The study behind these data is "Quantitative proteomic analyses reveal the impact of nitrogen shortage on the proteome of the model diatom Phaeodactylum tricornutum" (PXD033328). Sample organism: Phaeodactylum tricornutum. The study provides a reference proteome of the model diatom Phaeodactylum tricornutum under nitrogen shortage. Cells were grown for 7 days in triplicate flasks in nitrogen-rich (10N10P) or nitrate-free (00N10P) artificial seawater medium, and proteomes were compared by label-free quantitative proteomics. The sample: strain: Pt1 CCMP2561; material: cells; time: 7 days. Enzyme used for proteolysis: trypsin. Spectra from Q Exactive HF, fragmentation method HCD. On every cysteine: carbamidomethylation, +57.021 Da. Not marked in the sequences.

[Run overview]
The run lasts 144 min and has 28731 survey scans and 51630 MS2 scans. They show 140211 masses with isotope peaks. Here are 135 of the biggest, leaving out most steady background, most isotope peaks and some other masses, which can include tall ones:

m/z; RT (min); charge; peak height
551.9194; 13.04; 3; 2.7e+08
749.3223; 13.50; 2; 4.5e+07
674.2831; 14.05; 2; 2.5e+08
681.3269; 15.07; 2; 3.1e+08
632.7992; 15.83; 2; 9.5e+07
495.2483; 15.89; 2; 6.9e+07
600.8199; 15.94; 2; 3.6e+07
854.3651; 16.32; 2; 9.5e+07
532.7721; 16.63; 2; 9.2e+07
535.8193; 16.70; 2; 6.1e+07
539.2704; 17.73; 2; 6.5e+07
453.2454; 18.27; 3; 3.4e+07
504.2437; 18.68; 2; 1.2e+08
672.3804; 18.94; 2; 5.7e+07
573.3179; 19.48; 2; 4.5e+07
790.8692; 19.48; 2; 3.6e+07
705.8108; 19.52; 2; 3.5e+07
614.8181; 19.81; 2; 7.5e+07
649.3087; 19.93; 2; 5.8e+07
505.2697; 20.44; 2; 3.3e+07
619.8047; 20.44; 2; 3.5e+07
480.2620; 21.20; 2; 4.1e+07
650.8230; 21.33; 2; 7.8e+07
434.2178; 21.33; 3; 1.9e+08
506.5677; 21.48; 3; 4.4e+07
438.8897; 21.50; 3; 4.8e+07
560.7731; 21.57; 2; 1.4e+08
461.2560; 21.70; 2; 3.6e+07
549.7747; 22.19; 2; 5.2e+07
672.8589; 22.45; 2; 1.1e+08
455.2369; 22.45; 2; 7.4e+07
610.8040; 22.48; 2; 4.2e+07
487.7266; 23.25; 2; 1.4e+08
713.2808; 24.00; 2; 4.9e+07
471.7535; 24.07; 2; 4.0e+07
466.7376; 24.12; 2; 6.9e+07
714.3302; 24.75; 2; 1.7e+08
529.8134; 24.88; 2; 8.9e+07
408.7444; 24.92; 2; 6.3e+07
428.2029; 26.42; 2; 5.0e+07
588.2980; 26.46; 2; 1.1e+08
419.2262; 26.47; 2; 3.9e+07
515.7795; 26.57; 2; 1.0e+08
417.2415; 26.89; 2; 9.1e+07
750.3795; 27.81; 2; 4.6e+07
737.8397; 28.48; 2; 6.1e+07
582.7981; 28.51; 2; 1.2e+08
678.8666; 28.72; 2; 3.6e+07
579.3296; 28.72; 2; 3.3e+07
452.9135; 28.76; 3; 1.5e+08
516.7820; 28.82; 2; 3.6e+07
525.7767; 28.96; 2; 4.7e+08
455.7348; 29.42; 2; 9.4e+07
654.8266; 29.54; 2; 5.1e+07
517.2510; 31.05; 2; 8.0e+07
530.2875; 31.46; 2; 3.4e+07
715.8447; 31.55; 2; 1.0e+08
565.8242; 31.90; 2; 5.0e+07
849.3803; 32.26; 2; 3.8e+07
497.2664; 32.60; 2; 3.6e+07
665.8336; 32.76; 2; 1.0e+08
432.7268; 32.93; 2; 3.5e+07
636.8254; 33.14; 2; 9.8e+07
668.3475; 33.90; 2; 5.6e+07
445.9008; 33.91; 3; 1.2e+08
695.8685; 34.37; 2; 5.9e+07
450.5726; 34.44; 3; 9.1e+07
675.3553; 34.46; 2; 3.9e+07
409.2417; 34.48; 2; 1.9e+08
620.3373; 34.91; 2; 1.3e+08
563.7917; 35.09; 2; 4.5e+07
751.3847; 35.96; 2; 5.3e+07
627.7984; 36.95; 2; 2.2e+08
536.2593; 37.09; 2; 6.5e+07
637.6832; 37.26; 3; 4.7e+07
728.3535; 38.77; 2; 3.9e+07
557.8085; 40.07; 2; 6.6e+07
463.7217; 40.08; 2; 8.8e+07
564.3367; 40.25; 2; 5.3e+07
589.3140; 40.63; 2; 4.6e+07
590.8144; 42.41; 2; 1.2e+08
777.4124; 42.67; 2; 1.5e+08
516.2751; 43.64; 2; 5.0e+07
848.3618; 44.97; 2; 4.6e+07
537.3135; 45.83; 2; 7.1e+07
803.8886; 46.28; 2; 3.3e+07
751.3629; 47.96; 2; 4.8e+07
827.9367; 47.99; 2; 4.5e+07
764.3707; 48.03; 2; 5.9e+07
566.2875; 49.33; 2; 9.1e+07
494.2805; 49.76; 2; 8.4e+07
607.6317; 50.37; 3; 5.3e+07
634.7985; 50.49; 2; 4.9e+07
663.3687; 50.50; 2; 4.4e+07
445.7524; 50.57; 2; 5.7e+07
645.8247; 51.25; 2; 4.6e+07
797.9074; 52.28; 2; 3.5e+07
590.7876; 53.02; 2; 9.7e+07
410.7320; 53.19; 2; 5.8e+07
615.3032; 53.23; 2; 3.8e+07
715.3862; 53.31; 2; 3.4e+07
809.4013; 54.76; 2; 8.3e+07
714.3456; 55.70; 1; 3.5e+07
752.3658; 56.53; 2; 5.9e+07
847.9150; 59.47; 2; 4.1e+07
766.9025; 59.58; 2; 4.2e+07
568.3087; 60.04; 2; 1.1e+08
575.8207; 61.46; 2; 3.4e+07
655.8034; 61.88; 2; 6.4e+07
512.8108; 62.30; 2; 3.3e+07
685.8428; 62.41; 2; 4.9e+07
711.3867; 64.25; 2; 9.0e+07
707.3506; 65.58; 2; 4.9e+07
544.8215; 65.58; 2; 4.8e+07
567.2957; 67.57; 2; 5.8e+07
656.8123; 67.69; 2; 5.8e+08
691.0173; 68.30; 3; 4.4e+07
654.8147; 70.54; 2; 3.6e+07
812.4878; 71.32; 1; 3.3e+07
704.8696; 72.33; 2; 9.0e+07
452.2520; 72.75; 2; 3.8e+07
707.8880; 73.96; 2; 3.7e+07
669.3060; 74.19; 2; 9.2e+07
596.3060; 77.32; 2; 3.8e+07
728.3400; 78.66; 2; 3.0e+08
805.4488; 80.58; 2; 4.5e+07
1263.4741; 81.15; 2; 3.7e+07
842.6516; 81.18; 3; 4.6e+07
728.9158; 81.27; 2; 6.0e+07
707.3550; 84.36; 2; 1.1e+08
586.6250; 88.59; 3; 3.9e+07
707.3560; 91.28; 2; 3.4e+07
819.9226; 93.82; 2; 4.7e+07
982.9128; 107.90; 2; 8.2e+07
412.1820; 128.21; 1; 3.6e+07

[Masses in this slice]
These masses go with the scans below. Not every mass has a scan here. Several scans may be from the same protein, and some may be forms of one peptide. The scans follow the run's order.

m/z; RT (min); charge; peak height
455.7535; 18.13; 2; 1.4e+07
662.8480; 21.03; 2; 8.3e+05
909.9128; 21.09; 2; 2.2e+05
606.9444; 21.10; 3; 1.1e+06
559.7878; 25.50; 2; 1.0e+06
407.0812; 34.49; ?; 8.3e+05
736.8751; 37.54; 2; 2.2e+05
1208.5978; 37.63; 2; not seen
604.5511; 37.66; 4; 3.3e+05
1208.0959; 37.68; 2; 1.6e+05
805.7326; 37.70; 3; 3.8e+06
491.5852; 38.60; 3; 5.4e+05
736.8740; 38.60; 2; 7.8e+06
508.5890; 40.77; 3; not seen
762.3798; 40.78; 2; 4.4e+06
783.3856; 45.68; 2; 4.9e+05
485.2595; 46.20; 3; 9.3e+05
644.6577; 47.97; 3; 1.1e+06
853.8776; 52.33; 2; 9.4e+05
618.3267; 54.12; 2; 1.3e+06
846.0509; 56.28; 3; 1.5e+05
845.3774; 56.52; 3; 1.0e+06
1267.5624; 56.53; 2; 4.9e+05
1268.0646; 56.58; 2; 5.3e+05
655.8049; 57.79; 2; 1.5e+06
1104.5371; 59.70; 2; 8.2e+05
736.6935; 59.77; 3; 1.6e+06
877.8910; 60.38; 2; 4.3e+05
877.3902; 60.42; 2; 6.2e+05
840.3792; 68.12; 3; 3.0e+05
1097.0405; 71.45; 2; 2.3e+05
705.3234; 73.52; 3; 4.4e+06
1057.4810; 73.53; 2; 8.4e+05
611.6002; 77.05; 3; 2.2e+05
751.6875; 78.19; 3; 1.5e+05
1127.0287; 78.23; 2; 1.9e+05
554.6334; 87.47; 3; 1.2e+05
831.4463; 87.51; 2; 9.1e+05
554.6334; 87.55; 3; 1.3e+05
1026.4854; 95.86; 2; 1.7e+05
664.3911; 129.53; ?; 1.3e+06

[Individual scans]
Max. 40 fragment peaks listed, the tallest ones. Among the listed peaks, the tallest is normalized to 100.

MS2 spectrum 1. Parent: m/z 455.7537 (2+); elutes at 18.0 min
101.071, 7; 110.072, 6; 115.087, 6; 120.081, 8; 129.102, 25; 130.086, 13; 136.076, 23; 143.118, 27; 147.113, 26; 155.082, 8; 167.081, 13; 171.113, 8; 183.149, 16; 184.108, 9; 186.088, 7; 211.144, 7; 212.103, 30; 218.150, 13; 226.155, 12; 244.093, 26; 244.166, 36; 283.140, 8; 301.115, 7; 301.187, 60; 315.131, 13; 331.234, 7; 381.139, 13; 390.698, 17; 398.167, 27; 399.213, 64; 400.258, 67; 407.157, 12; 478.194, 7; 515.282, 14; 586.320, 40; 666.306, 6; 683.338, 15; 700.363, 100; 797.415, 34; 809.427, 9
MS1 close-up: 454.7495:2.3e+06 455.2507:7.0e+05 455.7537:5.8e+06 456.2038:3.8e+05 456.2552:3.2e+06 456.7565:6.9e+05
Labelled peaks: [(147.113, "y1 +K"), (244.166, "y2 +P"), (301.187, "y3 +G"), (400.258, "y4 +V"), (515.282, "y5 +D"), (586.320, "y6 +A"), (700.363, "y7 +N"), (797.415, "y8 +P"), (399.213, "y8 2+"), (211.144, "b2 +LP"), (129.102, "y1-H2O"), (130.086, "y1-NH3"), (226.155, "y2-H2O"), (683.338, "y7-NH3"), (390.698, "y8-NH3 2+"), (183.149, "a2"), (155.082, "int(GP)"), (184.108, "int(PN-CO)"), (186.088, "int(NA)"), (212.103, "int(PN)"), (283.140, "int(PNA)"), (301.115, "int(NAD)"), (398.167, "int(PNAD)")]
Peptide call: LPNADVGPK (prob. 99%)
Protein: Plant heme peroxidase family profile domain-containing protein (PHATR_13244, B5Y3E9)

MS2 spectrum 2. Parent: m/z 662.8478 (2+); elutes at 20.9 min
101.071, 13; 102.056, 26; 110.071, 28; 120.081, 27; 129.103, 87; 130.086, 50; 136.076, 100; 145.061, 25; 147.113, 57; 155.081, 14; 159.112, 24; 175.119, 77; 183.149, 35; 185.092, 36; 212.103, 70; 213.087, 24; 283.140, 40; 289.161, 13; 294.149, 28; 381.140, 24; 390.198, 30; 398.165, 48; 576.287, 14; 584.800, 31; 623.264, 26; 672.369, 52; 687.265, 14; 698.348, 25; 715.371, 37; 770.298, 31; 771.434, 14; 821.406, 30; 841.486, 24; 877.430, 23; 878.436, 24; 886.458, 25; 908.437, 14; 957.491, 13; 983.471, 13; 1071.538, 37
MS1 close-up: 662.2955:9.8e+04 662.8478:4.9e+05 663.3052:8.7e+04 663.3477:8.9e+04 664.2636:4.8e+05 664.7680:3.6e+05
Labelled peaks: no ion series assigned
Peptide call: not identified

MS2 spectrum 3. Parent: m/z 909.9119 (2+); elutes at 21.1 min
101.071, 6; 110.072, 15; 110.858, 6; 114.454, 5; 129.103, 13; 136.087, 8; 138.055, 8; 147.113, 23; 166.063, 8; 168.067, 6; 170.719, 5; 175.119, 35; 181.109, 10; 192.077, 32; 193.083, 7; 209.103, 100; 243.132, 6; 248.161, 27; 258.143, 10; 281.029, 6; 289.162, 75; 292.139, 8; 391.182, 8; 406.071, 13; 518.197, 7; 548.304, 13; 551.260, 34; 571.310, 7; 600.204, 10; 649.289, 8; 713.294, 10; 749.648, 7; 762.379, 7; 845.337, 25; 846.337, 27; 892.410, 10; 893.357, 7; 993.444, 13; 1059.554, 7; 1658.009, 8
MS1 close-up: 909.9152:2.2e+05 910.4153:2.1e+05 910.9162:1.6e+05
Labelled peaks: [(147.113, "y1 +K"), (248.161, "y2 +T"), (548.304, "y5 +SNV"), (892.410, "y8 +NDD"), (993.444, "y9 +T"), (209.103, "b2 +AH"), (600.204, "b5 +M[Oxidation]DE"), (713.294, "b6 +L"), (129.103, "y1-H2O"), (292.139, "b3-CH4SO"), (762.379, "b7-CH4SO"), (181.109, "a2"), (110.072, "immonium H")]
Peptide call: AHM[Oxidation]DELLTNDDSNVTK (prob. 99%)
Protein: Nop domain-containing protein (PHATRDRAFT_19552, B7FW92)

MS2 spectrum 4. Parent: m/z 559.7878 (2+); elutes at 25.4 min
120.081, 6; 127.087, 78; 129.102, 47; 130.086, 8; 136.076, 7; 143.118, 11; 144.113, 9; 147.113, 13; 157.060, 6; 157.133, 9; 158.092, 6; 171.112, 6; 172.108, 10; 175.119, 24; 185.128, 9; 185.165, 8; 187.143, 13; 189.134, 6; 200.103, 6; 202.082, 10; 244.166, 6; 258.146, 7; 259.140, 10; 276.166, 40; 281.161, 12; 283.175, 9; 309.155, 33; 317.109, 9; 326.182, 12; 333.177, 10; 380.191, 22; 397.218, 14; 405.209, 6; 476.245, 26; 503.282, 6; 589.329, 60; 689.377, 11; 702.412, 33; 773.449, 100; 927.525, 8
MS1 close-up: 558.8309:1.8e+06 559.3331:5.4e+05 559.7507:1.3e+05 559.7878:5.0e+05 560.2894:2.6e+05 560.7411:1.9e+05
Labelled peaks: [(147.113, "y1 +K"), (333.177, "y3 +AD"), (503.282, "y5 +AV"), (689.377, "y7 +SV"), (202.082, "b2 +SN"), (317.109, "b3 +D"), (129.102, "y1-H2O"), (130.086, "y1-NH3")]
Peptide call: SNDLSVAVADK (prob. 90%)
Protein: Nop domain-containing protein (PHATRDRAFT_19552, B7FW92)

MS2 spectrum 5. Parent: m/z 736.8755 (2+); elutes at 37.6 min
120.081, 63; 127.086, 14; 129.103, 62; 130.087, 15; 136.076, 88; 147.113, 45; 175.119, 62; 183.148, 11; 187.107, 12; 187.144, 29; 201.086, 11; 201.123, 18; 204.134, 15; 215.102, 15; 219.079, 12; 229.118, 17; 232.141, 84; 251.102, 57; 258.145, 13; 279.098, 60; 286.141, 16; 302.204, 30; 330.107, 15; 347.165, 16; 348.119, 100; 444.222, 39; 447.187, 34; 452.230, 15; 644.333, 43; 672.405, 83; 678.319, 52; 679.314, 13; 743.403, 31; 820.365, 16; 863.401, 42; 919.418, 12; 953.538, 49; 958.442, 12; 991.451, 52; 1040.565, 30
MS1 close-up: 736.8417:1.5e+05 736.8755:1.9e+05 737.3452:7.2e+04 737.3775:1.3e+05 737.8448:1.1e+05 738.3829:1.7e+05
Labelled peaks: [(175.119, "y1 +R"), (232.141, "y2 +G"), (347.165, "y3 +D"), (444.222, "y4 +P"), (644.333, "y6 +VT"), (743.403, "y7 +V"), (953.538, "y9 +PI"), (1040.565, "y10 +S"), (215.102, "b2 +VD"), (286.141, "b3 +A"), (187.107, "a2"), (258.145, "a3")]
Peptide call: VDAM[Oxidation]SPIVVTPDGR (prob. 99%)
Protein: Plant heme peroxidase family profile domain-containing protein (PHATR_13244, B5Y3E9)

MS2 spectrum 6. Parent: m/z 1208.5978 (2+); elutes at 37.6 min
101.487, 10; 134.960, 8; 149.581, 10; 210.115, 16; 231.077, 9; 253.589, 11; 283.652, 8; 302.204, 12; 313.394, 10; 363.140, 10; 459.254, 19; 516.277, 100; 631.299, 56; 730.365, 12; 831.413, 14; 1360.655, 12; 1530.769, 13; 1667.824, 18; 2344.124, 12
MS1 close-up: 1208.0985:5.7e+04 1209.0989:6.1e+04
Labelled peaks: [(459.254, "y4"), (516.277, "y5 +G"), (631.299, "y6 +D"), (730.365, "y7 +V"), (831.413, "y8 +T"), (1360.655, "y13"), (1530.769, "y15 +AV"), (1667.824, "y16 +H")]
Peptide call: EGLM[Oxidation]TTVHAVTATQQTVDGPSQK via the M+1 peak (prob. 90%)
Protein: Triosephosphate isomerase/glyceraldehyde-3-phosphate dehydrogenase (TPI-GapC3, Q9LE93)

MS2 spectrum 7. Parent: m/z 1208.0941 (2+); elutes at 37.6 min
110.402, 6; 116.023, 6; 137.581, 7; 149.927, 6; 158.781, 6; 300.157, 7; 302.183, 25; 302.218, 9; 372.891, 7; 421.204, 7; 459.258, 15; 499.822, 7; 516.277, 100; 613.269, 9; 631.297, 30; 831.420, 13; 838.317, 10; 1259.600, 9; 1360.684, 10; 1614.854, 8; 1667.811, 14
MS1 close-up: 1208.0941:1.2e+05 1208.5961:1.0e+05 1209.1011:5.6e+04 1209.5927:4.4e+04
Labelled peaks: [(459.258, "y4"), (516.277, "y5 +G"), (631.297, "y6 +D"), (831.420, "y8 +TV"), (1259.600, "y12"), (1360.684, "y13 +T"), (1667.811, "y16 +HAV"), (300.157, "b3 +EGL")]
Peptide call: EGLM[Oxidation]TTVHAVTATQQTVDGPSQK (prob. 90%)
Protein: Triosephosphate isomerase/glyceraldehyde-3-phosphate dehydrogenase (TPI-GapC3, Q9LE93)

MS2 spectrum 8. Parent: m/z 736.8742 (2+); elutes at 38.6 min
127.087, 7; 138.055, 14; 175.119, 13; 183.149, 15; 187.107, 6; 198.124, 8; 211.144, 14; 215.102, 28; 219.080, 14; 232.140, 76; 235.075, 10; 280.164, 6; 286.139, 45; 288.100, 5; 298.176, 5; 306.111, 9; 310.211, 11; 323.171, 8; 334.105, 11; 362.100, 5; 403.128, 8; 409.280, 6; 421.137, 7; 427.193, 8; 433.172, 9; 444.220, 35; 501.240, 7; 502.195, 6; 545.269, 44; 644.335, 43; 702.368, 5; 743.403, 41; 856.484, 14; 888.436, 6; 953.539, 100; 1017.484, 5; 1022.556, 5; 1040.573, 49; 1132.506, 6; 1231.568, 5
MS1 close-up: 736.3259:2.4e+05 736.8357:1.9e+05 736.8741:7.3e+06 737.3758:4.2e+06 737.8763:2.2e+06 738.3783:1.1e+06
Same precursor as scan 5. Shared peaks include that scan's b3, y1, y2, y4, y6, y7, y9 and y10.
Labelled peaks: [(175.119, "y1 +R"), (232.140, "y2 +G"), (444.220, "y4 +PD"), (545.269, "y5 +T"), (644.335, "y6 +V"), (743.403, "y7 +V"), (856.484, "y8 +I"), (953.539, "y9 +P"), (1040.573, "y10 +S"), (215.102, "b2 +VD"), (286.139, "b3 +A"), (433.172, "b4 +M[Oxidation]"), (427.193, "y4-NH3"), (1022.556, "y10-H2O"), (502.195, "b5-H2O"), (187.107, "a2"), (183.149, "int(PI-CO)"), (211.144, "int(PI)"), (219.080, "int(AM[Oxidation])"), (235.075, "int(M[Oxidation]S)"), (280.164, "int(SPI-H2O)"), (288.100, "int(AM[Oxidation]S-H2O)"), (298.176, "int(SPI)"), (306.111, "int(AM[Oxidation]S)"), (310.211, "int(PIV)"), (334.105, "int(DAM[Oxidation])"), (409.280, "int(PIVV)"), (421.137, "int(DAM[Oxidation]S)")]
Peptide call: VDAM[Oxidation]SPIVVTPDGR (prob. 99%)
Protein: Plant heme peroxidase family profile domain-containing protein (PHATR_13244, B5Y3E9)

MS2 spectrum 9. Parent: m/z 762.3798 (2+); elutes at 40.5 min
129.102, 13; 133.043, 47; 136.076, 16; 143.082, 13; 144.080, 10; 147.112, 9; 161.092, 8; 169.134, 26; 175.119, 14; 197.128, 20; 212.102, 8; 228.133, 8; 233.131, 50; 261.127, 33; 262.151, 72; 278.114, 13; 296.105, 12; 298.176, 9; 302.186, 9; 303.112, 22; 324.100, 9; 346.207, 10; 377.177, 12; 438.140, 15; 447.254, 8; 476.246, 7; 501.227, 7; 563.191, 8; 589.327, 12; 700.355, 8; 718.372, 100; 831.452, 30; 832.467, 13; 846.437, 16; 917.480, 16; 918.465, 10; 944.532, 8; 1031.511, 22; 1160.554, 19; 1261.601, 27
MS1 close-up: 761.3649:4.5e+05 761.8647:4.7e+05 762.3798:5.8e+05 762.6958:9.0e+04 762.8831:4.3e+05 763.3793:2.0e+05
Labelled peaks: [(147.112, "y1 +K"), (346.207, "y4 +GAA"), (447.254, "y5 +T"), (718.372, "y8 +PSS"), (831.452, "y9 +I"), (944.532, "y10 +I"), (143.082, "b2 +AA"), (303.112, "b3 +C"), (129.102, "y1-H2O"), (700.355, "y8-H2O"), (563.191, "b5-NH3"), (298.176, "int(IPS)"), (438.140, "int(CYN)"), (501.227, "int(PSSTGA)"), (133.043, "immonium C(cam)"), (136.076, "immonium Y")]
Peptide call: AACYNIIPSSTGAAK (prob. 99%)
Protein: Triosephosphate isomerase/glyceraldehyde-3-phosphate dehydrogenase (TPI-GapC3, Q9LE93)
Probably co-isolated: M[Oxidation]LTENAQELVDSR, charge 2, m/z 761.37; its peaks: y1 175.119, b2 261.127, y2 262.151, y3 377.177, y4 476.246, y5 589.327, y9 1031.511, y10 1160.554, y11 1261.601

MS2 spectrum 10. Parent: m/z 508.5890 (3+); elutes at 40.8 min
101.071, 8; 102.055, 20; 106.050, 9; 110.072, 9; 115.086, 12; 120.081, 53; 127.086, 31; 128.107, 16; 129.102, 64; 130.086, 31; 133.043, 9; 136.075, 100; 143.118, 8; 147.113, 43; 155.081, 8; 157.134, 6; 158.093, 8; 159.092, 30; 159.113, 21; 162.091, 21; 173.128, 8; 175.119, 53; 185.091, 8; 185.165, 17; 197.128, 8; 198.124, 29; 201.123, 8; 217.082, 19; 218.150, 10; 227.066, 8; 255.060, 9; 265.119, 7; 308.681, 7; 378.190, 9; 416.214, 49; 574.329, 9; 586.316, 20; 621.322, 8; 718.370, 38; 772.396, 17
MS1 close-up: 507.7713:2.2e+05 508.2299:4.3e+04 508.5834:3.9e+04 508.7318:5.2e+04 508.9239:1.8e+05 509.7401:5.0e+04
Labelled peaks: [(147.113, "y1 +K"), (218.150, "y2 +A"), (621.322, "y7"), (718.370, "y8 +P"), (129.102, "y1-H2O"), (130.086, "y1-NH3"), (201.123, "y2-NH3"), (115.086, "a2"), (133.043, "immonium C(cam)"), (136.075, "immonium Y")]
Peptide call: AACYNIIPSSTGAAK (prob. 90%)
Protein: Triosephosphate isomerase/glyceraldehyde-3-phosphate dehydrogenase (TPI-GapC3, Q9LE93)

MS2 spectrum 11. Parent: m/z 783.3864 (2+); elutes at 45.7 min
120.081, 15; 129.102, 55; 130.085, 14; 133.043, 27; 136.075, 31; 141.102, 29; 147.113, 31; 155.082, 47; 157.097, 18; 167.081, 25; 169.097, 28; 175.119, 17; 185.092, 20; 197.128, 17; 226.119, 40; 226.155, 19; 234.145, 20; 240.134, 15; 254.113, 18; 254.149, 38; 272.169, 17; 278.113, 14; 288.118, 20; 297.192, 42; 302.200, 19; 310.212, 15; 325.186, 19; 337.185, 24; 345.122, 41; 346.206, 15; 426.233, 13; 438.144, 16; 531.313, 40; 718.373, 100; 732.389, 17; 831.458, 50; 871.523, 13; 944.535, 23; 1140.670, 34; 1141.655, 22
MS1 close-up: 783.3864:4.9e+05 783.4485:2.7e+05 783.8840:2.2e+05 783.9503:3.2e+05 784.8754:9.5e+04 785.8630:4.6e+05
Relative to scan 9, this peptide measures about 42.01 Da heavier. Shared peaks include that scan's y1, y4, y8, y9 and y10. Shifted by that mass: scan 9's b2 to 185.092, b3 to 345.122.
Labelled peaks: [(147.113, "y1 +K"), (346.206, "y4 +GAA"), (718.373, "y8"), (831.458, "y9 +I"), (944.535, "y10 +I"), (185.092, "b2 +[Acetyl]-AA"), (345.122, "b3 +C"), (129.102, "y1-H2O"), (130.085, "y1-NH3"), (167.081, "b2-H2O"), (157.097, "a2"), (438.144, "int(CYN)"), (133.043, "immonium C(cam)"), (136.075, "immonium Y")]
Peptide call: [Acetyl]-AACYNIIPSSTGAAK (prob. 85%); alternatively another sequence or form (prob. 15%)
Protein: Triosephosphate isomerase/glyceraldehyde-3-phosphate dehydrogenase (TPI-GapC3, Q9LE93)

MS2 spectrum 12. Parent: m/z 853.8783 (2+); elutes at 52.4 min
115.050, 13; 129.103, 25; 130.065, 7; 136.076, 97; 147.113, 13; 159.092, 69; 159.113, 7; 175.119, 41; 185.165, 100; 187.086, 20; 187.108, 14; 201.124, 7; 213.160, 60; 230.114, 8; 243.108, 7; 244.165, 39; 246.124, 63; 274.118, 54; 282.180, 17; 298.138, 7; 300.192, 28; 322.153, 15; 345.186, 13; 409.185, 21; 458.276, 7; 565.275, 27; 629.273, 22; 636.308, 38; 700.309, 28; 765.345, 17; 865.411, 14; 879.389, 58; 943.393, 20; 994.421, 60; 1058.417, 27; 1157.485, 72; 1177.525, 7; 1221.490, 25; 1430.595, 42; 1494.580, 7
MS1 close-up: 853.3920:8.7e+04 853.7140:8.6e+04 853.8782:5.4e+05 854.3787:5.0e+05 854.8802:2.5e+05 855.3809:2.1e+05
Labelled peaks: [(175.119, "y1 +R"), (322.153, "y2 +M[Oxidation]"), (409.185, "y3 +S"), (629.273, "y5 +GY"), (700.309, "y6 +A"), (943.393, "y8 +NE"), (1058.417, "y9 +D"), (1221.490, "y10 +Y"), (1494.580, "y12 +SW"), (213.160, "b2 +LV"), (300.192, "b3 +S"), (345.186, "y3-CH4SO"), (565.275, "y5-CH4SO"), (636.308, "y6-CH4SO"), (879.389, "y8-CH4SO"), (994.421, "y9-CH4SO"), (1157.485, "y10-CH4SO"), (1430.595, "y12-CH4SO"), (282.180, "b3-H2O"), (185.165, "a2"), (159.113, "int(VS-CO)"), (187.108, "int(VS)"), (246.124, "int(SW-CO)"), (274.118, "int(SW)"), (136.076, "immonium Y"), (159.092, "immonium W")]
Peptide call: LVSWYDNEAGYSM[Oxidation]R (prob. 99%)
Protein: Triosephosphate isomerase/glyceraldehyde-3-phosphate dehydrogenase (TPI-GapC3, Q9LE93)

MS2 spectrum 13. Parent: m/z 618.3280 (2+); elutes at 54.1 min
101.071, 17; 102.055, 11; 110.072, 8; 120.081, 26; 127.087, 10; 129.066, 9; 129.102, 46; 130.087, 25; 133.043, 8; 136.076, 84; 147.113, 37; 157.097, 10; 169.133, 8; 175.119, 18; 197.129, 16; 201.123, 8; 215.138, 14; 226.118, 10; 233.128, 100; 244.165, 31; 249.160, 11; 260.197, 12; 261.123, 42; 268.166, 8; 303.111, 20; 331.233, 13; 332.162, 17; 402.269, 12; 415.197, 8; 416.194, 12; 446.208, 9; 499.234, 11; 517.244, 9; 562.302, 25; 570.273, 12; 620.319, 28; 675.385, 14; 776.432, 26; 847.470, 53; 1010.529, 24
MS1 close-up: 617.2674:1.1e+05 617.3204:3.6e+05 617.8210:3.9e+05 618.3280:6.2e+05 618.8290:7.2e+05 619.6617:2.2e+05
Labelled peaks: [(147.113, "y1 +K"), (260.197, "y2 +I"), (331.233, "y3 +A"), (402.269, "y4 +A"), (562.302, "y5 +C"), (675.385, "y6 +I"), (776.432, "y7 +T"), (847.470, "y8 +A"), (1010.529, "y9 +Y"), (129.066, "b2 +GA"), (226.118, "b3 +P"), (129.102, "y1-H2O"), (130.087, "y1-NH3"), (101.071, "a2"), (197.129, "int(TI-H2O)"), (215.138, "int(TI)"), (233.128, "int(PY-CO)"), (261.123, "int(PY)"), (303.111, "int(CAA)"), (332.162, "int(APY)"), (416.194, "int(ICAA)"), (446.208, "int(ATIC)"), (133.043, "immonium C(cam)"), (136.076, "immonium Y")]
Peptide call: GAPYATICAAIK (prob. 99%)
Protein: Triosephosphate isomerase/glyceraldehyde-3-phosphate dehydrogenase (TPI-GapC3, Q9LE93)

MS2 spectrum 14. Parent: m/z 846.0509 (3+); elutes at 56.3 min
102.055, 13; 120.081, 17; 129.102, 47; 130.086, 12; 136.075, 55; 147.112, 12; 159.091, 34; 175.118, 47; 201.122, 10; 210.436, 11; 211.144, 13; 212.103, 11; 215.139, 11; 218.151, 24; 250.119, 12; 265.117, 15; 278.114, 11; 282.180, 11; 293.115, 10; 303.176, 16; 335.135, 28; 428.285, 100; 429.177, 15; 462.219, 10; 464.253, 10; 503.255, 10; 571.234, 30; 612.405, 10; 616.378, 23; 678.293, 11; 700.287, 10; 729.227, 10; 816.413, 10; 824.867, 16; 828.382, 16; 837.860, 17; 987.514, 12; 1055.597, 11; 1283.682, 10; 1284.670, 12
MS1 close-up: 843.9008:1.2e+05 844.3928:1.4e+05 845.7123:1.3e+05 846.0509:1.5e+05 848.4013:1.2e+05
Labelled peaks: [(147.112, "y1 +K"), (218.151, "y2 +A"), (428.285, "y4 +PL"), (612.405, "y6 +LA"), (987.514, "y9 +TNC"), (293.115, "b2 +YE"), (729.227, "b6"), (129.102, "y1-H2O"), (130.086, "y1-NH3"), (201.122, "y2-NH3"), (265.117, "a2"), (282.180, "int(LAP)"), (102.055, "immonium E"), (136.075, "immonium Y")]
Peptide call: YESSM[Oxidation]DVVSNASCTTNCLAPLAK via the M+2 peak (prob. 85%); alternatively another sequence or form (prob. 15%)
Protein: Triosephosphate isomerase/glyceraldehyde-3-phosphate dehydrogenase (TPI-GapC3, Q9LE93)

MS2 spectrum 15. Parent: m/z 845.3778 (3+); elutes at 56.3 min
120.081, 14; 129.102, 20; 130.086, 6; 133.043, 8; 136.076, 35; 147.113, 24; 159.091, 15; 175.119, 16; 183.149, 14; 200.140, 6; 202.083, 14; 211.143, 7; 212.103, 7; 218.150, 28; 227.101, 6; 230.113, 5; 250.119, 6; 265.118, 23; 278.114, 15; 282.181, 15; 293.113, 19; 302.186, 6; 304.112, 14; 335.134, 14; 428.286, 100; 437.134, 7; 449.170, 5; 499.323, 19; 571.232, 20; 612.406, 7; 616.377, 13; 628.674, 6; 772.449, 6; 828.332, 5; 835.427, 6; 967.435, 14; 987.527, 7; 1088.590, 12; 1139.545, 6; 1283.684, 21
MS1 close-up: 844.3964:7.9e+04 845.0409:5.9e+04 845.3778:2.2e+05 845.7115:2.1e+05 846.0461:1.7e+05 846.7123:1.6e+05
Labelled peaks: [(147.113, "y1 +K"), (218.150, "y2 +A"), (428.286, "y4 +PL"), (499.323, "y5 +A"), (612.406, "y6 +L"), (987.527, "y9 +TNC"), (293.113, "b2 +YE"), (129.102, "y1-H2O"), (130.086, "y1-NH3"), (200.140, "y2-H2O"), (449.170, "b4-H2O"), (265.118, "a2"), (183.149, "int(PL-CO)"), (202.083, "int(SN)"), (211.143, "int(PL)"), (282.181, "int(LAP)"), (304.112, "int(ESS)"), (437.134, "int(SSM[Oxidation]D)"), (133.043, "immonium C(cam)"), (136.076, "immonium Y")]
Peptide call: YESSM[Oxidation]DVVSNASCTTNCLAPLAK (prob. 90%)
Protein: Triosephosphate isomerase/glyceraldehyde-3-phosphate dehydrogenase (TPI-GapC3, Q9LE93)

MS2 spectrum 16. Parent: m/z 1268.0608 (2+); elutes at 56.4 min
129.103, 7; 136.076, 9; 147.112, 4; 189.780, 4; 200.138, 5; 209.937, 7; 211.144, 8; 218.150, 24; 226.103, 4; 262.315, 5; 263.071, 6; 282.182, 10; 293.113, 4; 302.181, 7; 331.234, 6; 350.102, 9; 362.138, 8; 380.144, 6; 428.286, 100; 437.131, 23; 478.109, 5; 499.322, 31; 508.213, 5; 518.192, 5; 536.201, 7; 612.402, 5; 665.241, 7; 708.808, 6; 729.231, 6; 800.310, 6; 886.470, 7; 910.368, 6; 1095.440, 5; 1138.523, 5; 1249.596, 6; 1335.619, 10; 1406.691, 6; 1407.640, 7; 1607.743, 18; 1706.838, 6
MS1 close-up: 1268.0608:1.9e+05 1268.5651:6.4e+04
Labelled peaks: [(147.112, "y1 +K"), (218.150, "y2 +A"), (331.234, "y3 +L"), (428.286, "y4 +P"), (499.322, "y5 +A"), (612.402, "y6 +L"), (886.470, "y8 +NC"), (1335.619, "y12"), (1406.691, "y13 +A"), (1607.743, "y15 +SN"), (1706.838, "y16 +V"), (293.113, "b2 +YE"), (380.144, "b3 +S"), (729.231, "b6 +SM[Oxidation]D"), (129.103, "y1-H2O"), (200.138, "y2-H2O"), (362.138, "b3-H2O"), (665.241, "b6-CH4SO"), (211.144, "int(PL)"), (282.182, "int(LAP)"), (350.102, "int(SM[Oxidation]D)"), (437.131, "int(SSM[Oxidation]D)"), (136.076, "immonium Y")]
Peptide call: YESSM[Oxidation]DVVSNASCTTNCLAPLAK via the M+1 peak (prob. 99%)
Protein: Triosephosphate isomerase/glyceraldehyde-3-phosphate dehydrogenase (TPI-GapC3, Q9LE93)

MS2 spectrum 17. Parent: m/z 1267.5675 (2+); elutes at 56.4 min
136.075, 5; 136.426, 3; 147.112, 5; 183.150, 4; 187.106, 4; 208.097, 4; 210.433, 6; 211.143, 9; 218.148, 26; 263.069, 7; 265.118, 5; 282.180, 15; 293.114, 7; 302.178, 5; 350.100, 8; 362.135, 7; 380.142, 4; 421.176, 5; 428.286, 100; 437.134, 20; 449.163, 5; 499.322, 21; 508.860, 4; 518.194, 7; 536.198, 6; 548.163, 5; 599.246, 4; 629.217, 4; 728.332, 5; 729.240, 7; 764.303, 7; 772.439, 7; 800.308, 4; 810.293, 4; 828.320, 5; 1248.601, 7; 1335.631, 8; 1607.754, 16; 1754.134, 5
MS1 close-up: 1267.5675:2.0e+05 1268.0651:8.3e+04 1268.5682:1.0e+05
Same neutral mass as scan 15, in a different charge state and at about the same time. The peaks in common include scan 15's b2, y1, y2, y4 and y5.
Labelled peaks: [(147.112, "y1 +K"), (218.148, "y2 +A"), (428.286, "y4 +PL"), (499.322, "y5 +A"), (772.439, "y7 +CL"), (1248.601, "y11"), (1335.631, "y12 +S"), (1607.754, "y15 +SNA"), (293.114, "b2 +YE"), (380.142, "b3 +S"), (729.240, "b6 +SM[Oxidation]D"), (828.320, "b7 +V"), (362.135, "b3-H2O"), (449.163, "b4-H2O"), (764.303, "b7-CH4SO"), (810.293, "b7-H2O"), (265.118, "a2"), (800.308, "a7"), (183.150, "int(PL-CO)"), (187.106, "int(VS)"), (211.143, "int(PL)"), (263.069, "int(M[Oxidation]D)"), (282.180, "int(LAP)"), (350.100, "int(SM[Oxidation]D)"), (437.134, "int(SSM[Oxidation]D)"), (136.075, "immonium Y")]
Peptide call: YESSM[Oxidation]DVVSNASCTTNCLAPLAK (prob. 99%)
Protein: Triosephosphate isomerase/glyceraldehyde-3-phosphate dehydrogenase (TPI-GapC3, Q9LE93)

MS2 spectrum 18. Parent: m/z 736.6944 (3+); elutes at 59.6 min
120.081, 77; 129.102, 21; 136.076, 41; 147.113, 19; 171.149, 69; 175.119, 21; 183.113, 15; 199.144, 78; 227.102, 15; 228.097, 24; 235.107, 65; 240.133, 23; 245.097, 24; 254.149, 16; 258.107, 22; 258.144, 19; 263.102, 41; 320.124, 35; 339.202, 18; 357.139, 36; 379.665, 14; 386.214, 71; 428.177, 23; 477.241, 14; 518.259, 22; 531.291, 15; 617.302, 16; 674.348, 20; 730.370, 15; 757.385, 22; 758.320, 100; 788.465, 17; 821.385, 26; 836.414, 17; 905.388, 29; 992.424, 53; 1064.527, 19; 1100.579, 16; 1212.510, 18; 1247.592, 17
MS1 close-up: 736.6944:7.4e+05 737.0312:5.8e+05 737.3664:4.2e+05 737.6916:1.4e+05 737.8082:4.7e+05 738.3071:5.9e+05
Labelled peaks: [(147.113, "y1 +K"), (518.259, "y4 +NQE"), (674.348, "y6 +GV"), (821.385, "y7 +M[Oxidation]"), (199.144, "b2 +VV"), (129.102, "y1-H2O"), (258.144, "y2-H2O"), (757.385, "y7-CH4SO"), (171.149, "a2"), (357.139, "int(PSGD)"), (428.177, "int(PSGDA)"), (120.081, "immonium F")]
Peptide call: VVISAPSGDAPM[Oxidation]FVM[Oxidation]GVNQEK (prob. 90%)
Protein: Triosephosphate isomerase/glyceraldehyde-3-phosphate dehydrogenase (TPI-GapC3, Q9LE93)

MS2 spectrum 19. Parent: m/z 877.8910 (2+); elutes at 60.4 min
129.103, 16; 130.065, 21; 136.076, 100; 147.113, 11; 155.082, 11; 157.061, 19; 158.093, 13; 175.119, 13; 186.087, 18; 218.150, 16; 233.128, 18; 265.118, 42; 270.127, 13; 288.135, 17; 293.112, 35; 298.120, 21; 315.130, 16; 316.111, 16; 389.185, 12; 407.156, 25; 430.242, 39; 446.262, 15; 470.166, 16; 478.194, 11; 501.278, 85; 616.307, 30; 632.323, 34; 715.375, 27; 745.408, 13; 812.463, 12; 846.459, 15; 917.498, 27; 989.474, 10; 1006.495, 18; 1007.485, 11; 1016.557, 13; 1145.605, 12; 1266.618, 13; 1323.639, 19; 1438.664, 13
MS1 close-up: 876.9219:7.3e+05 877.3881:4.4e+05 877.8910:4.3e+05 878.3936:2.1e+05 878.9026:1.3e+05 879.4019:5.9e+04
Labelled peaks: [(175.119, "y1 +R"), (430.242, "y4 +PTG"), (501.278, "y5 +A"), (616.307, "y6 +D"), (715.375, "y7 +V"), (1006.495, "y9 +QY"), (1266.618, "y11 +PY"), (1323.639, "y12 +G"), (1438.664, "y13 +D"), (158.093, "y1-NH3"), (989.474, "y9-NH3"), (298.120, "b2-H2O"), (470.166, "b4-H2O"), (288.135, "a2"), (155.082, "int(GP)"), (389.185, "int(PYQ)"), (136.076, "immonium Y")]
Peptide call: EWDGPYQYVDAPTGR via the M+1 peak (prob. 99%)
Protein: Plant heme peroxidase family profile domain-containing protein (PHATR_13244, B5Y3E9)

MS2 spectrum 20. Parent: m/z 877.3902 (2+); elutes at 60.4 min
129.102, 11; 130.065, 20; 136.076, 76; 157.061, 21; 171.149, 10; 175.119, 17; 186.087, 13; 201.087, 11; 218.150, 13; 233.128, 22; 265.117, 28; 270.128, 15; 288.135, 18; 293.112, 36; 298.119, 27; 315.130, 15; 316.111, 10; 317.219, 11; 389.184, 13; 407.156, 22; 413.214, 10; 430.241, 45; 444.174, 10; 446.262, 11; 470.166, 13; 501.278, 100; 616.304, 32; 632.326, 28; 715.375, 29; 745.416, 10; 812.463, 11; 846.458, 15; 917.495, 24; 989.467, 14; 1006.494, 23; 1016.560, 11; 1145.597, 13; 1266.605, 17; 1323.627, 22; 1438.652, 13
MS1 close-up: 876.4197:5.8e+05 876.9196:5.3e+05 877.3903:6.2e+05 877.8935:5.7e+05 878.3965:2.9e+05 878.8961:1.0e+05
Labelled peaks: [(175.119, "y1 +R"), (430.241, "y4 +PTG"), (501.278, "y5 +A"), (616.304, "y6 +D"), (715.375, "y7 +V"), (1006.494, "y9 +QY"), (1266.605, "y11 +PY"), (1323.627, "y12 +G"), (1438.652, "y13 +D"), (413.214, "y4-NH3"), (989.467, "y9-NH3"), (298.119, "b2-H2O"), (470.166, "b4-H2O"), (288.135, "a2"), (389.184, "int(PYQ)"), (136.076, "immonium Y")]
Peptide call: EWDGPYQYVDAPTGR (prob. 99%)
Protein: Plant heme peroxidase family profile domain-containing protein (PHATR_13244, B5Y3E9)
Probably co-isolated: YENAEEVATIGEEVAK, charge 2, m/z 876.42; its peaks: y2 218.150, b2 293.112, y3 317.219, b3 407.156, y4 446.262, y6 632.326, y8 846.458, y9 917.495, y10 1016.560, y11 1145.597

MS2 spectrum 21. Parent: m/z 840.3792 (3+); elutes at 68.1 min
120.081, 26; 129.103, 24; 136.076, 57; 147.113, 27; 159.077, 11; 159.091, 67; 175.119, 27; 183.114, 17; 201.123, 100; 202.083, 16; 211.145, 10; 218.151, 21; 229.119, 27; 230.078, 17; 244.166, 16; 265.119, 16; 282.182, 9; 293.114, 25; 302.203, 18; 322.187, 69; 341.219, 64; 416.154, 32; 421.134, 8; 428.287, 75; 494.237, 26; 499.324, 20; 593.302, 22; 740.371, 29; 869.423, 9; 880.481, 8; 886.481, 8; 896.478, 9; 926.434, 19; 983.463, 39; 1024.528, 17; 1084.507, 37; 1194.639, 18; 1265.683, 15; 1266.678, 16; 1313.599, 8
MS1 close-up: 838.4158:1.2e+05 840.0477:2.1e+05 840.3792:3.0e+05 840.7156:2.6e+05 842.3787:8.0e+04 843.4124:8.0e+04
Labelled peaks: [(147.113, "y1 +K"), (218.151, "y2 +A"), (428.287, "y4 +PL"), (499.324, "y5 +A"), (886.481, "y8 +NCL"), (293.114, "b2 +YE"), (129.103, "y1-H2O"), (201.123, "y2-NH3"), (265.119, "a2"), (282.182, "int(LAP)"), (136.076, "immonium Y")]
Peptide call: YESSMDVVSNASCTTNCLAPLAK via the M+1 peak (prob. 80%); alternatively YESSMDVVSN[Deamidated]ASCTTNCLAPLAK (prob. 5%)
A deamidated peptide is hard to tell from a heavier isotope of the unmodified one.
Protein: Triosephosphate isomerase/glyceraldehyde-3-phosphate dehydrogenase (TPI-GapC3, Q9LE93)

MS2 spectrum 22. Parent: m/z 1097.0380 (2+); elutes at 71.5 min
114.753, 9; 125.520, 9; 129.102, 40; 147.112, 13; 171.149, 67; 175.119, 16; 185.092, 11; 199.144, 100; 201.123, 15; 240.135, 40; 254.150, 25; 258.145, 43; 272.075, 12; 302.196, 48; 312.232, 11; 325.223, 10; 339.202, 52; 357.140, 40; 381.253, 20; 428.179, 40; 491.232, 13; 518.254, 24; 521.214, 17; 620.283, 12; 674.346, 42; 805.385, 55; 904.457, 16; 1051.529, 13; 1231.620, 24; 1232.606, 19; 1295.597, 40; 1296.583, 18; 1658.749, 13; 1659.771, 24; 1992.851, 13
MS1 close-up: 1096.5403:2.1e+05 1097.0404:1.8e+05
Labelled peaks: [(147.112, "y1 +K"), (518.254, "y4 +NQE"), (674.346, "y6 +GV"), (805.385, "y7 +M"), (904.457, "y8 +V"), (1051.529, "y9 +F"), (1295.597, "y11 +PM[Oxidation]"), (199.144, "b2 +VV"), (312.232, "b3 +I"), (129.102, "y1-H2O"), (258.145, "y2-H2O"), (1231.620, "y11-CH4SO"), (381.253, "b4-H2O"), (171.149, "a2"), (185.092, "int(PS)"), (201.123, "int(IS)"), (357.140, "int(PSGD)"), (428.179, "int(PSGDA)"), (491.232, "int(PM[Oxidation]FV)")]
Peptide call: VVISAPSGDAPM[Oxidation]FVMGVNQEK via the M+1 peak (prob. 90%)
Protein: Triosephosphate isomerase/glyceraldehyde-3-phosphate dehydrogenase (TPI-GapC3, Q9LE93)

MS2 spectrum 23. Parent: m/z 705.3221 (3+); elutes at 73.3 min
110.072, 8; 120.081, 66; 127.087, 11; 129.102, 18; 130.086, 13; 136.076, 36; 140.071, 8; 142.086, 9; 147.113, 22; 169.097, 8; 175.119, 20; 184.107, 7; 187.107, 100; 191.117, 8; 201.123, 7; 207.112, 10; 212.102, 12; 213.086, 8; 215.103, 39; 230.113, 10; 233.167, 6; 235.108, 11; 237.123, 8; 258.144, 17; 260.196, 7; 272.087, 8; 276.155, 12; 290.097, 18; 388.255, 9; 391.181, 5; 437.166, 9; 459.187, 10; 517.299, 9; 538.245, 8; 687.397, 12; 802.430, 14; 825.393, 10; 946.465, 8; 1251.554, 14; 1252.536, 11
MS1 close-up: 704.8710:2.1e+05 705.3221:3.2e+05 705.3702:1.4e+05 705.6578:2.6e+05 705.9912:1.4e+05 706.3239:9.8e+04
Labelled peaks: [(147.113, "y1 +K"), (276.155, "y2 +E"), (391.181, "y3 +D"), (538.245, "y4 +F"), (825.393, "y7 +SSI"), (1251.554, "y11"), (215.103, "b2 +DV"), (129.102, "y1-H2O"), (130.086, "y1-NH3"), (258.144, "y2-H2O"), (187.107, "a2"), (201.123, "int(IS)"), (272.087, "int(SSD-H2O)"), (290.097, "int(SSD)"), (437.166, "int(SSDF)"), (110.072, "immonium H"), (120.081, "immonium F")]
Peptide call: DVVSSDFISDSHSSIFDEK (prob. 90%)
Protein: Triosephosphate isomerase/glyceraldehyde-3-phosphate dehydrogenase (TPI-GapC3, Q9LE93)

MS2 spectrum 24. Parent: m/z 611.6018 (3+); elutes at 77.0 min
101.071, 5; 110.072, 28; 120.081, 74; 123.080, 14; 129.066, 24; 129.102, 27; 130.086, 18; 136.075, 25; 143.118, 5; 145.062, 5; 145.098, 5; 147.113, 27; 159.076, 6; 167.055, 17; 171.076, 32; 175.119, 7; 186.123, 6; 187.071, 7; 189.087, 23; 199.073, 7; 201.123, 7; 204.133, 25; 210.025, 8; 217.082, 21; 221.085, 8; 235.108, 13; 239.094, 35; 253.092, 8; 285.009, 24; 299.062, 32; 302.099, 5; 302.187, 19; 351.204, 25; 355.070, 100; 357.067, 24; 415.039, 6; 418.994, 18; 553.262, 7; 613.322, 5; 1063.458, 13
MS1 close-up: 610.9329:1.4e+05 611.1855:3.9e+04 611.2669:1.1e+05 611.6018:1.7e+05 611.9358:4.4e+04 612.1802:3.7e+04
Labelled peaks: [(147.113, "y1 +K"), (204.133, "y2 +G"), (351.204, "y3 +F"), (553.262, "y5 +SD"), (1063.458, "y9"), (217.082, "b2 +TD"), (129.102, "y1-H2O"), (130.086, "y1-NH3"), (186.123, "y2-H2O"), (199.073, "b2-H2O"), (189.087, "a2"), (302.099, "int(DAD)"), (110.072, "immonium H"), (120.081, "immonium F")]
Peptide call: TDADDIHDTFFSDFGK via the M+2 peak (prob. 90%)
Protein: Nop domain-containing protein (PHATRDRAFT_19552, B7FW92)

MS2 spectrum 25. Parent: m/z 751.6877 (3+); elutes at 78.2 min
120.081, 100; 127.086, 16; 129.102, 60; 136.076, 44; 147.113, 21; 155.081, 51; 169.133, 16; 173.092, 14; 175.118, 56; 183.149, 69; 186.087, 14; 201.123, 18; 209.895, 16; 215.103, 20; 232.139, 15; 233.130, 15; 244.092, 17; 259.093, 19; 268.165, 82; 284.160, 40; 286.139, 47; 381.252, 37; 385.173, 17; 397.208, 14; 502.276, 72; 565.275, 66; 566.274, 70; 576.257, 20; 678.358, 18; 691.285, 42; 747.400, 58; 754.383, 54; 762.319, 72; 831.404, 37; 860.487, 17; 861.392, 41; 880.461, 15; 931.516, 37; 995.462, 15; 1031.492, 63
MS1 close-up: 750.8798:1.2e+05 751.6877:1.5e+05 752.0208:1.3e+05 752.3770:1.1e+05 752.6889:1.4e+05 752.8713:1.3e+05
Labelled peaks: [(175.118, "y1 +R"), (232.139, "y2 +G"), (565.275, "y5 +GFE"), (678.358, "y6 +I"), (880.461, "y8 +TT"), (995.462, "y9 +D"), (215.103, "b2 +VD"), (286.139, "b3 +A"), (120.081, "immonium F")]
Peptide call: VDALSDETADQLDTTIGFEGR (prob. 90%)
Protein: Nop domain-containing protein (PHATRDRAFT_19552, B7FW92)

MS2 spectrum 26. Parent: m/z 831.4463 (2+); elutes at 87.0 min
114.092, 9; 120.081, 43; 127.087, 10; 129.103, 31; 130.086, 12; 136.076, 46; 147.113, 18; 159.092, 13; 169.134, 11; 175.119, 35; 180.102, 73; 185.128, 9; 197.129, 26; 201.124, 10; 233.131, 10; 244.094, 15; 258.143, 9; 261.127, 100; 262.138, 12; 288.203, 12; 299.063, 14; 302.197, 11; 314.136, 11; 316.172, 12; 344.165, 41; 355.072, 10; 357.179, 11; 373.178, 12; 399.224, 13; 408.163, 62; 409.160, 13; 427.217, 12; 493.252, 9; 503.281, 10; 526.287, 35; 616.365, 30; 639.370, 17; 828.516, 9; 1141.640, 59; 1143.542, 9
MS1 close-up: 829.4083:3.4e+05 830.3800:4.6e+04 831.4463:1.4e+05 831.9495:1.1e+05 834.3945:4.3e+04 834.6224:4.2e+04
Labelled peaks: [(147.113, "y1 +K"), (262.138, "y2 +D"), (503.281, "y4 +LQ"), (616.365, "y5 +L"), (828.516, "y7 +LV"), (1141.640, "y10 +PTD"), (261.127, "b2 +LM[Oxidation]"), (408.163, "b3 +M[Oxidation]"), (129.103, "y1-H2O"), (130.086, "y1-NH3"), (373.178, "y3-NH3"), (197.129, "b2-CH4SO"), (344.165, "b3-CH4SO"), (233.131, "a2"), (314.136, "int(PTD)"), (357.179, "int(LQD)"), (427.217, "int(LPTD)"), (526.287, "int(PTDLV)"), (639.370, "int(PTDLVL)")]
Peptide call: LM[Oxidation]M[Oxidation]LPTDLVLLQDK (prob. 99%)
Protein: Plant heme peroxidase family profile domain-containing protein (PHATR_13244, B5Y3E9)

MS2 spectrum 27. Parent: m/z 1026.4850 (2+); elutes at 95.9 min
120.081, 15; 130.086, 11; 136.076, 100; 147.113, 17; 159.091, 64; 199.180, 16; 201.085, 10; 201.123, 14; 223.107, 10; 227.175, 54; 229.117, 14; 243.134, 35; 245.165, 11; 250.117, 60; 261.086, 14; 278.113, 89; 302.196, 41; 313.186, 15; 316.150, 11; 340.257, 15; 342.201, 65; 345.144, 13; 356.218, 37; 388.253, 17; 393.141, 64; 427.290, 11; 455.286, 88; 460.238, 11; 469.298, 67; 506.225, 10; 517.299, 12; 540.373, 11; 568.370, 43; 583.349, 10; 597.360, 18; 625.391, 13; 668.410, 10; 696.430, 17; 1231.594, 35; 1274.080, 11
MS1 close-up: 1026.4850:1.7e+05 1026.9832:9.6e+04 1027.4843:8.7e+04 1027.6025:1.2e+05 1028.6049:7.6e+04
Labelled peaks: [(147.113, "y1 +K"), (388.253, "y4 +AAV"), (517.299, "y5 +E"), (1231.594, "y11"), (278.113, "b2 +NY"), (393.141, "b3 +D"), (506.225, "b4 +L"), (130.086, "y1-NH3"), (261.086, "b2-NH3"), (250.117, "a2"), (316.150, "int(DLS)"), (342.201, "int(DIL)"), (356.218, "int(ILE)"), (136.076, "immonium Y")]
Peptide call: NYDLSDILEEEDVEAAVK (prob. 90%)
Protein: Nop domain-containing protein (PHATRDRAFT_19552, B7FW92)

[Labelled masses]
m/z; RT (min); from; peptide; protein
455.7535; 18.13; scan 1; LPNADVGPK; Plant heme peroxidase family profile domain-containing protein (B5Y3E9)
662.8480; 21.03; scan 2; unknown; -
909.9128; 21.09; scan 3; AHM[Oxidation]DELLTNDDSNVTK; Nop domain-containing protein (B7FW92)
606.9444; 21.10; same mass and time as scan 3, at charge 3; AHM[Oxidation]DELLTNDDSNVTK; Nop domain-containing protein (B7FW92)
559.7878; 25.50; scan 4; SNDLSVAVADK; Nop domain-containing protein (B7FW92)
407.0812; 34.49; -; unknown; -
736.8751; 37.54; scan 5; VDAM[Oxidation]SPIVVTPDGR; Plant heme peroxidase family profile domain-containing protein (B5Y3E9)
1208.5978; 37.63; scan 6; EGLM[Oxidation]TTVHAVTATQQTVDGPSQK via the M+1 peak; TPI-GapC3
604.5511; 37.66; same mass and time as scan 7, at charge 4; EGLM[Oxidation]TTVHAVTATQQTVDGPSQK; TPI-GapC3
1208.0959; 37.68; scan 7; EGLM[Oxidation]TTVHAVTATQQTVDGPSQK; TPI-GapC3
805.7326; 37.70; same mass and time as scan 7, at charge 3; EGLM[Oxidation]TTVHAVTATQQTVDGPSQK; TPI-GapC3
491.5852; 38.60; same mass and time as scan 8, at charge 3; VDAM[Oxidation]SPIVVTPDGR; Plant heme peroxidase family profile domain-containing protein (B5Y3E9)
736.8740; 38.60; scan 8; VDAM[Oxidation]SPIVVTPDGR; Plant heme peroxidase family profile domain-containing protein (B5Y3E9)
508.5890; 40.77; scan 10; AACYNIIPSSTGAAK; TPI-GapC3
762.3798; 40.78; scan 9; AACYNIIPSSTGAAK; TPI-GapC3
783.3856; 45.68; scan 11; [Acetyl]-AACYNIIPSSTGAAK; TPI-GapC3
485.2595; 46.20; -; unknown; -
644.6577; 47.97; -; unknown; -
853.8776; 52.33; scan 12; LVSWYDNEAGYSM[Oxidation]R; TPI-GapC3
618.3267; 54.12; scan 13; GAPYATICAAIK; TPI-GapC3
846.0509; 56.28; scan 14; YESSM[Oxidation]DVVSNASCTTNCLAPLAK via the M+2 peak; TPI-GapC3
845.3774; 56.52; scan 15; YESSM[Oxidation]DVVSNASCTTNCLAPLAK; TPI-GapC3
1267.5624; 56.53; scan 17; YESSM[Oxidation]DVVSNASCTTNCLAPLAK; TPI-GapC3
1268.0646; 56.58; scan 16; YESSM[Oxidation]DVVSNASCTTNCLAPLAK via the M+1 peak; TPI-GapC3
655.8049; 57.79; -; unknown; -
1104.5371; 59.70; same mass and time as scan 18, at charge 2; VVISAPSGDAPM[Oxidation]FVM[Oxidation]GVNQEK; TPI-GapC3
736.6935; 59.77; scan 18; VVISAPSGDAPM[Oxidation]FVM[Oxidation]GVNQEK; TPI-GapC3
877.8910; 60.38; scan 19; EWDGPYQYVDAPTGR via the M+1 peak; Plant heme peroxidase family profile domain-containing protein (B5Y3E9)
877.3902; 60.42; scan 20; EWDGPYQYVDAPTGR; Plant heme peroxidase family profile domain-containing protein (B5Y3E9)
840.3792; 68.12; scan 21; YESSMDVVSNASCTTNCLAPLAK via the M+1 peak (uncertain); TPI-GapC3
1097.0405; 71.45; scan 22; VVISAPSGDAPM[Oxidation]FVMGVNQEK via the M+1 peak; TPI-GapC3
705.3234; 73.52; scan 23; DVVSSDFISDSHSSIFDEK; TPI-GapC3
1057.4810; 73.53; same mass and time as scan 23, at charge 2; DVVSSDFISDSHSSIFDEK; TPI-GapC3
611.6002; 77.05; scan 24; TDADDIHDTFFSDFGK via the M+2 peak; Nop domain-containing protein (B7FW92)
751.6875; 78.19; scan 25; VDALSDETADQLDTTIGFEGR; Nop domain-containing protein (B7FW92)
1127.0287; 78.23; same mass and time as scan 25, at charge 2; VDALSDETADQLDTTIGFEGR; Nop domain-containing protein (B7FW92)
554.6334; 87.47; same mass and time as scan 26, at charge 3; LM[Oxidation]M[Oxidation]LPTDLVLLQDK; Plant heme peroxidase family profile domain-containing protein (B5Y3E9)
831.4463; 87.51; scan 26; LM[Oxidation]M[Oxidation]LPTDLVLLQDK; Plant heme peroxidase family profile domain-containing protein (B5Y3E9)
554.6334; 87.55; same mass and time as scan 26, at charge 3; LM[Oxidation]M[Oxidation]LPTDLVLLQDK; Plant heme peroxidase family profile domain-containing protein (B5Y3E9)
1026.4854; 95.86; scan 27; NYDLSDILEEEDVEAAVK; Nop domain-containing protein (B7FW92)
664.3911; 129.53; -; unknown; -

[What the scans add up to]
- Scans 1, 5, 8, 19, 20 and 26: 4 peptides of Plant heme peroxidase family profile domain-containing protein (PHATR_13244, B5Y3E9). These scans cover residues 91-113 and 184-212 of its 253 residues.
- Scans 3, 4, 24, 25 and 27: 5 peptides of Nop domain-containing protein (PHATRDRAFT_19552, B7FW92). These scans cover residues 25-40, 86-96, 127-142, 229-246 and 383-403 of its 529 residues.
- Scans 6, 7, 9, 10, 11, 12, 13, 14, 15, 16, 17, 18, 21, 22 and 23: 7 peptides of Triosephosphate isomerase/glyceraldehyde-3-phosphate dehydrogenase (TPI-GapC3, Q9LE93). These scans cover residues 398-441, 451-473, 480-494, 531-542, 559-577 and 589-602 of its 614 residues.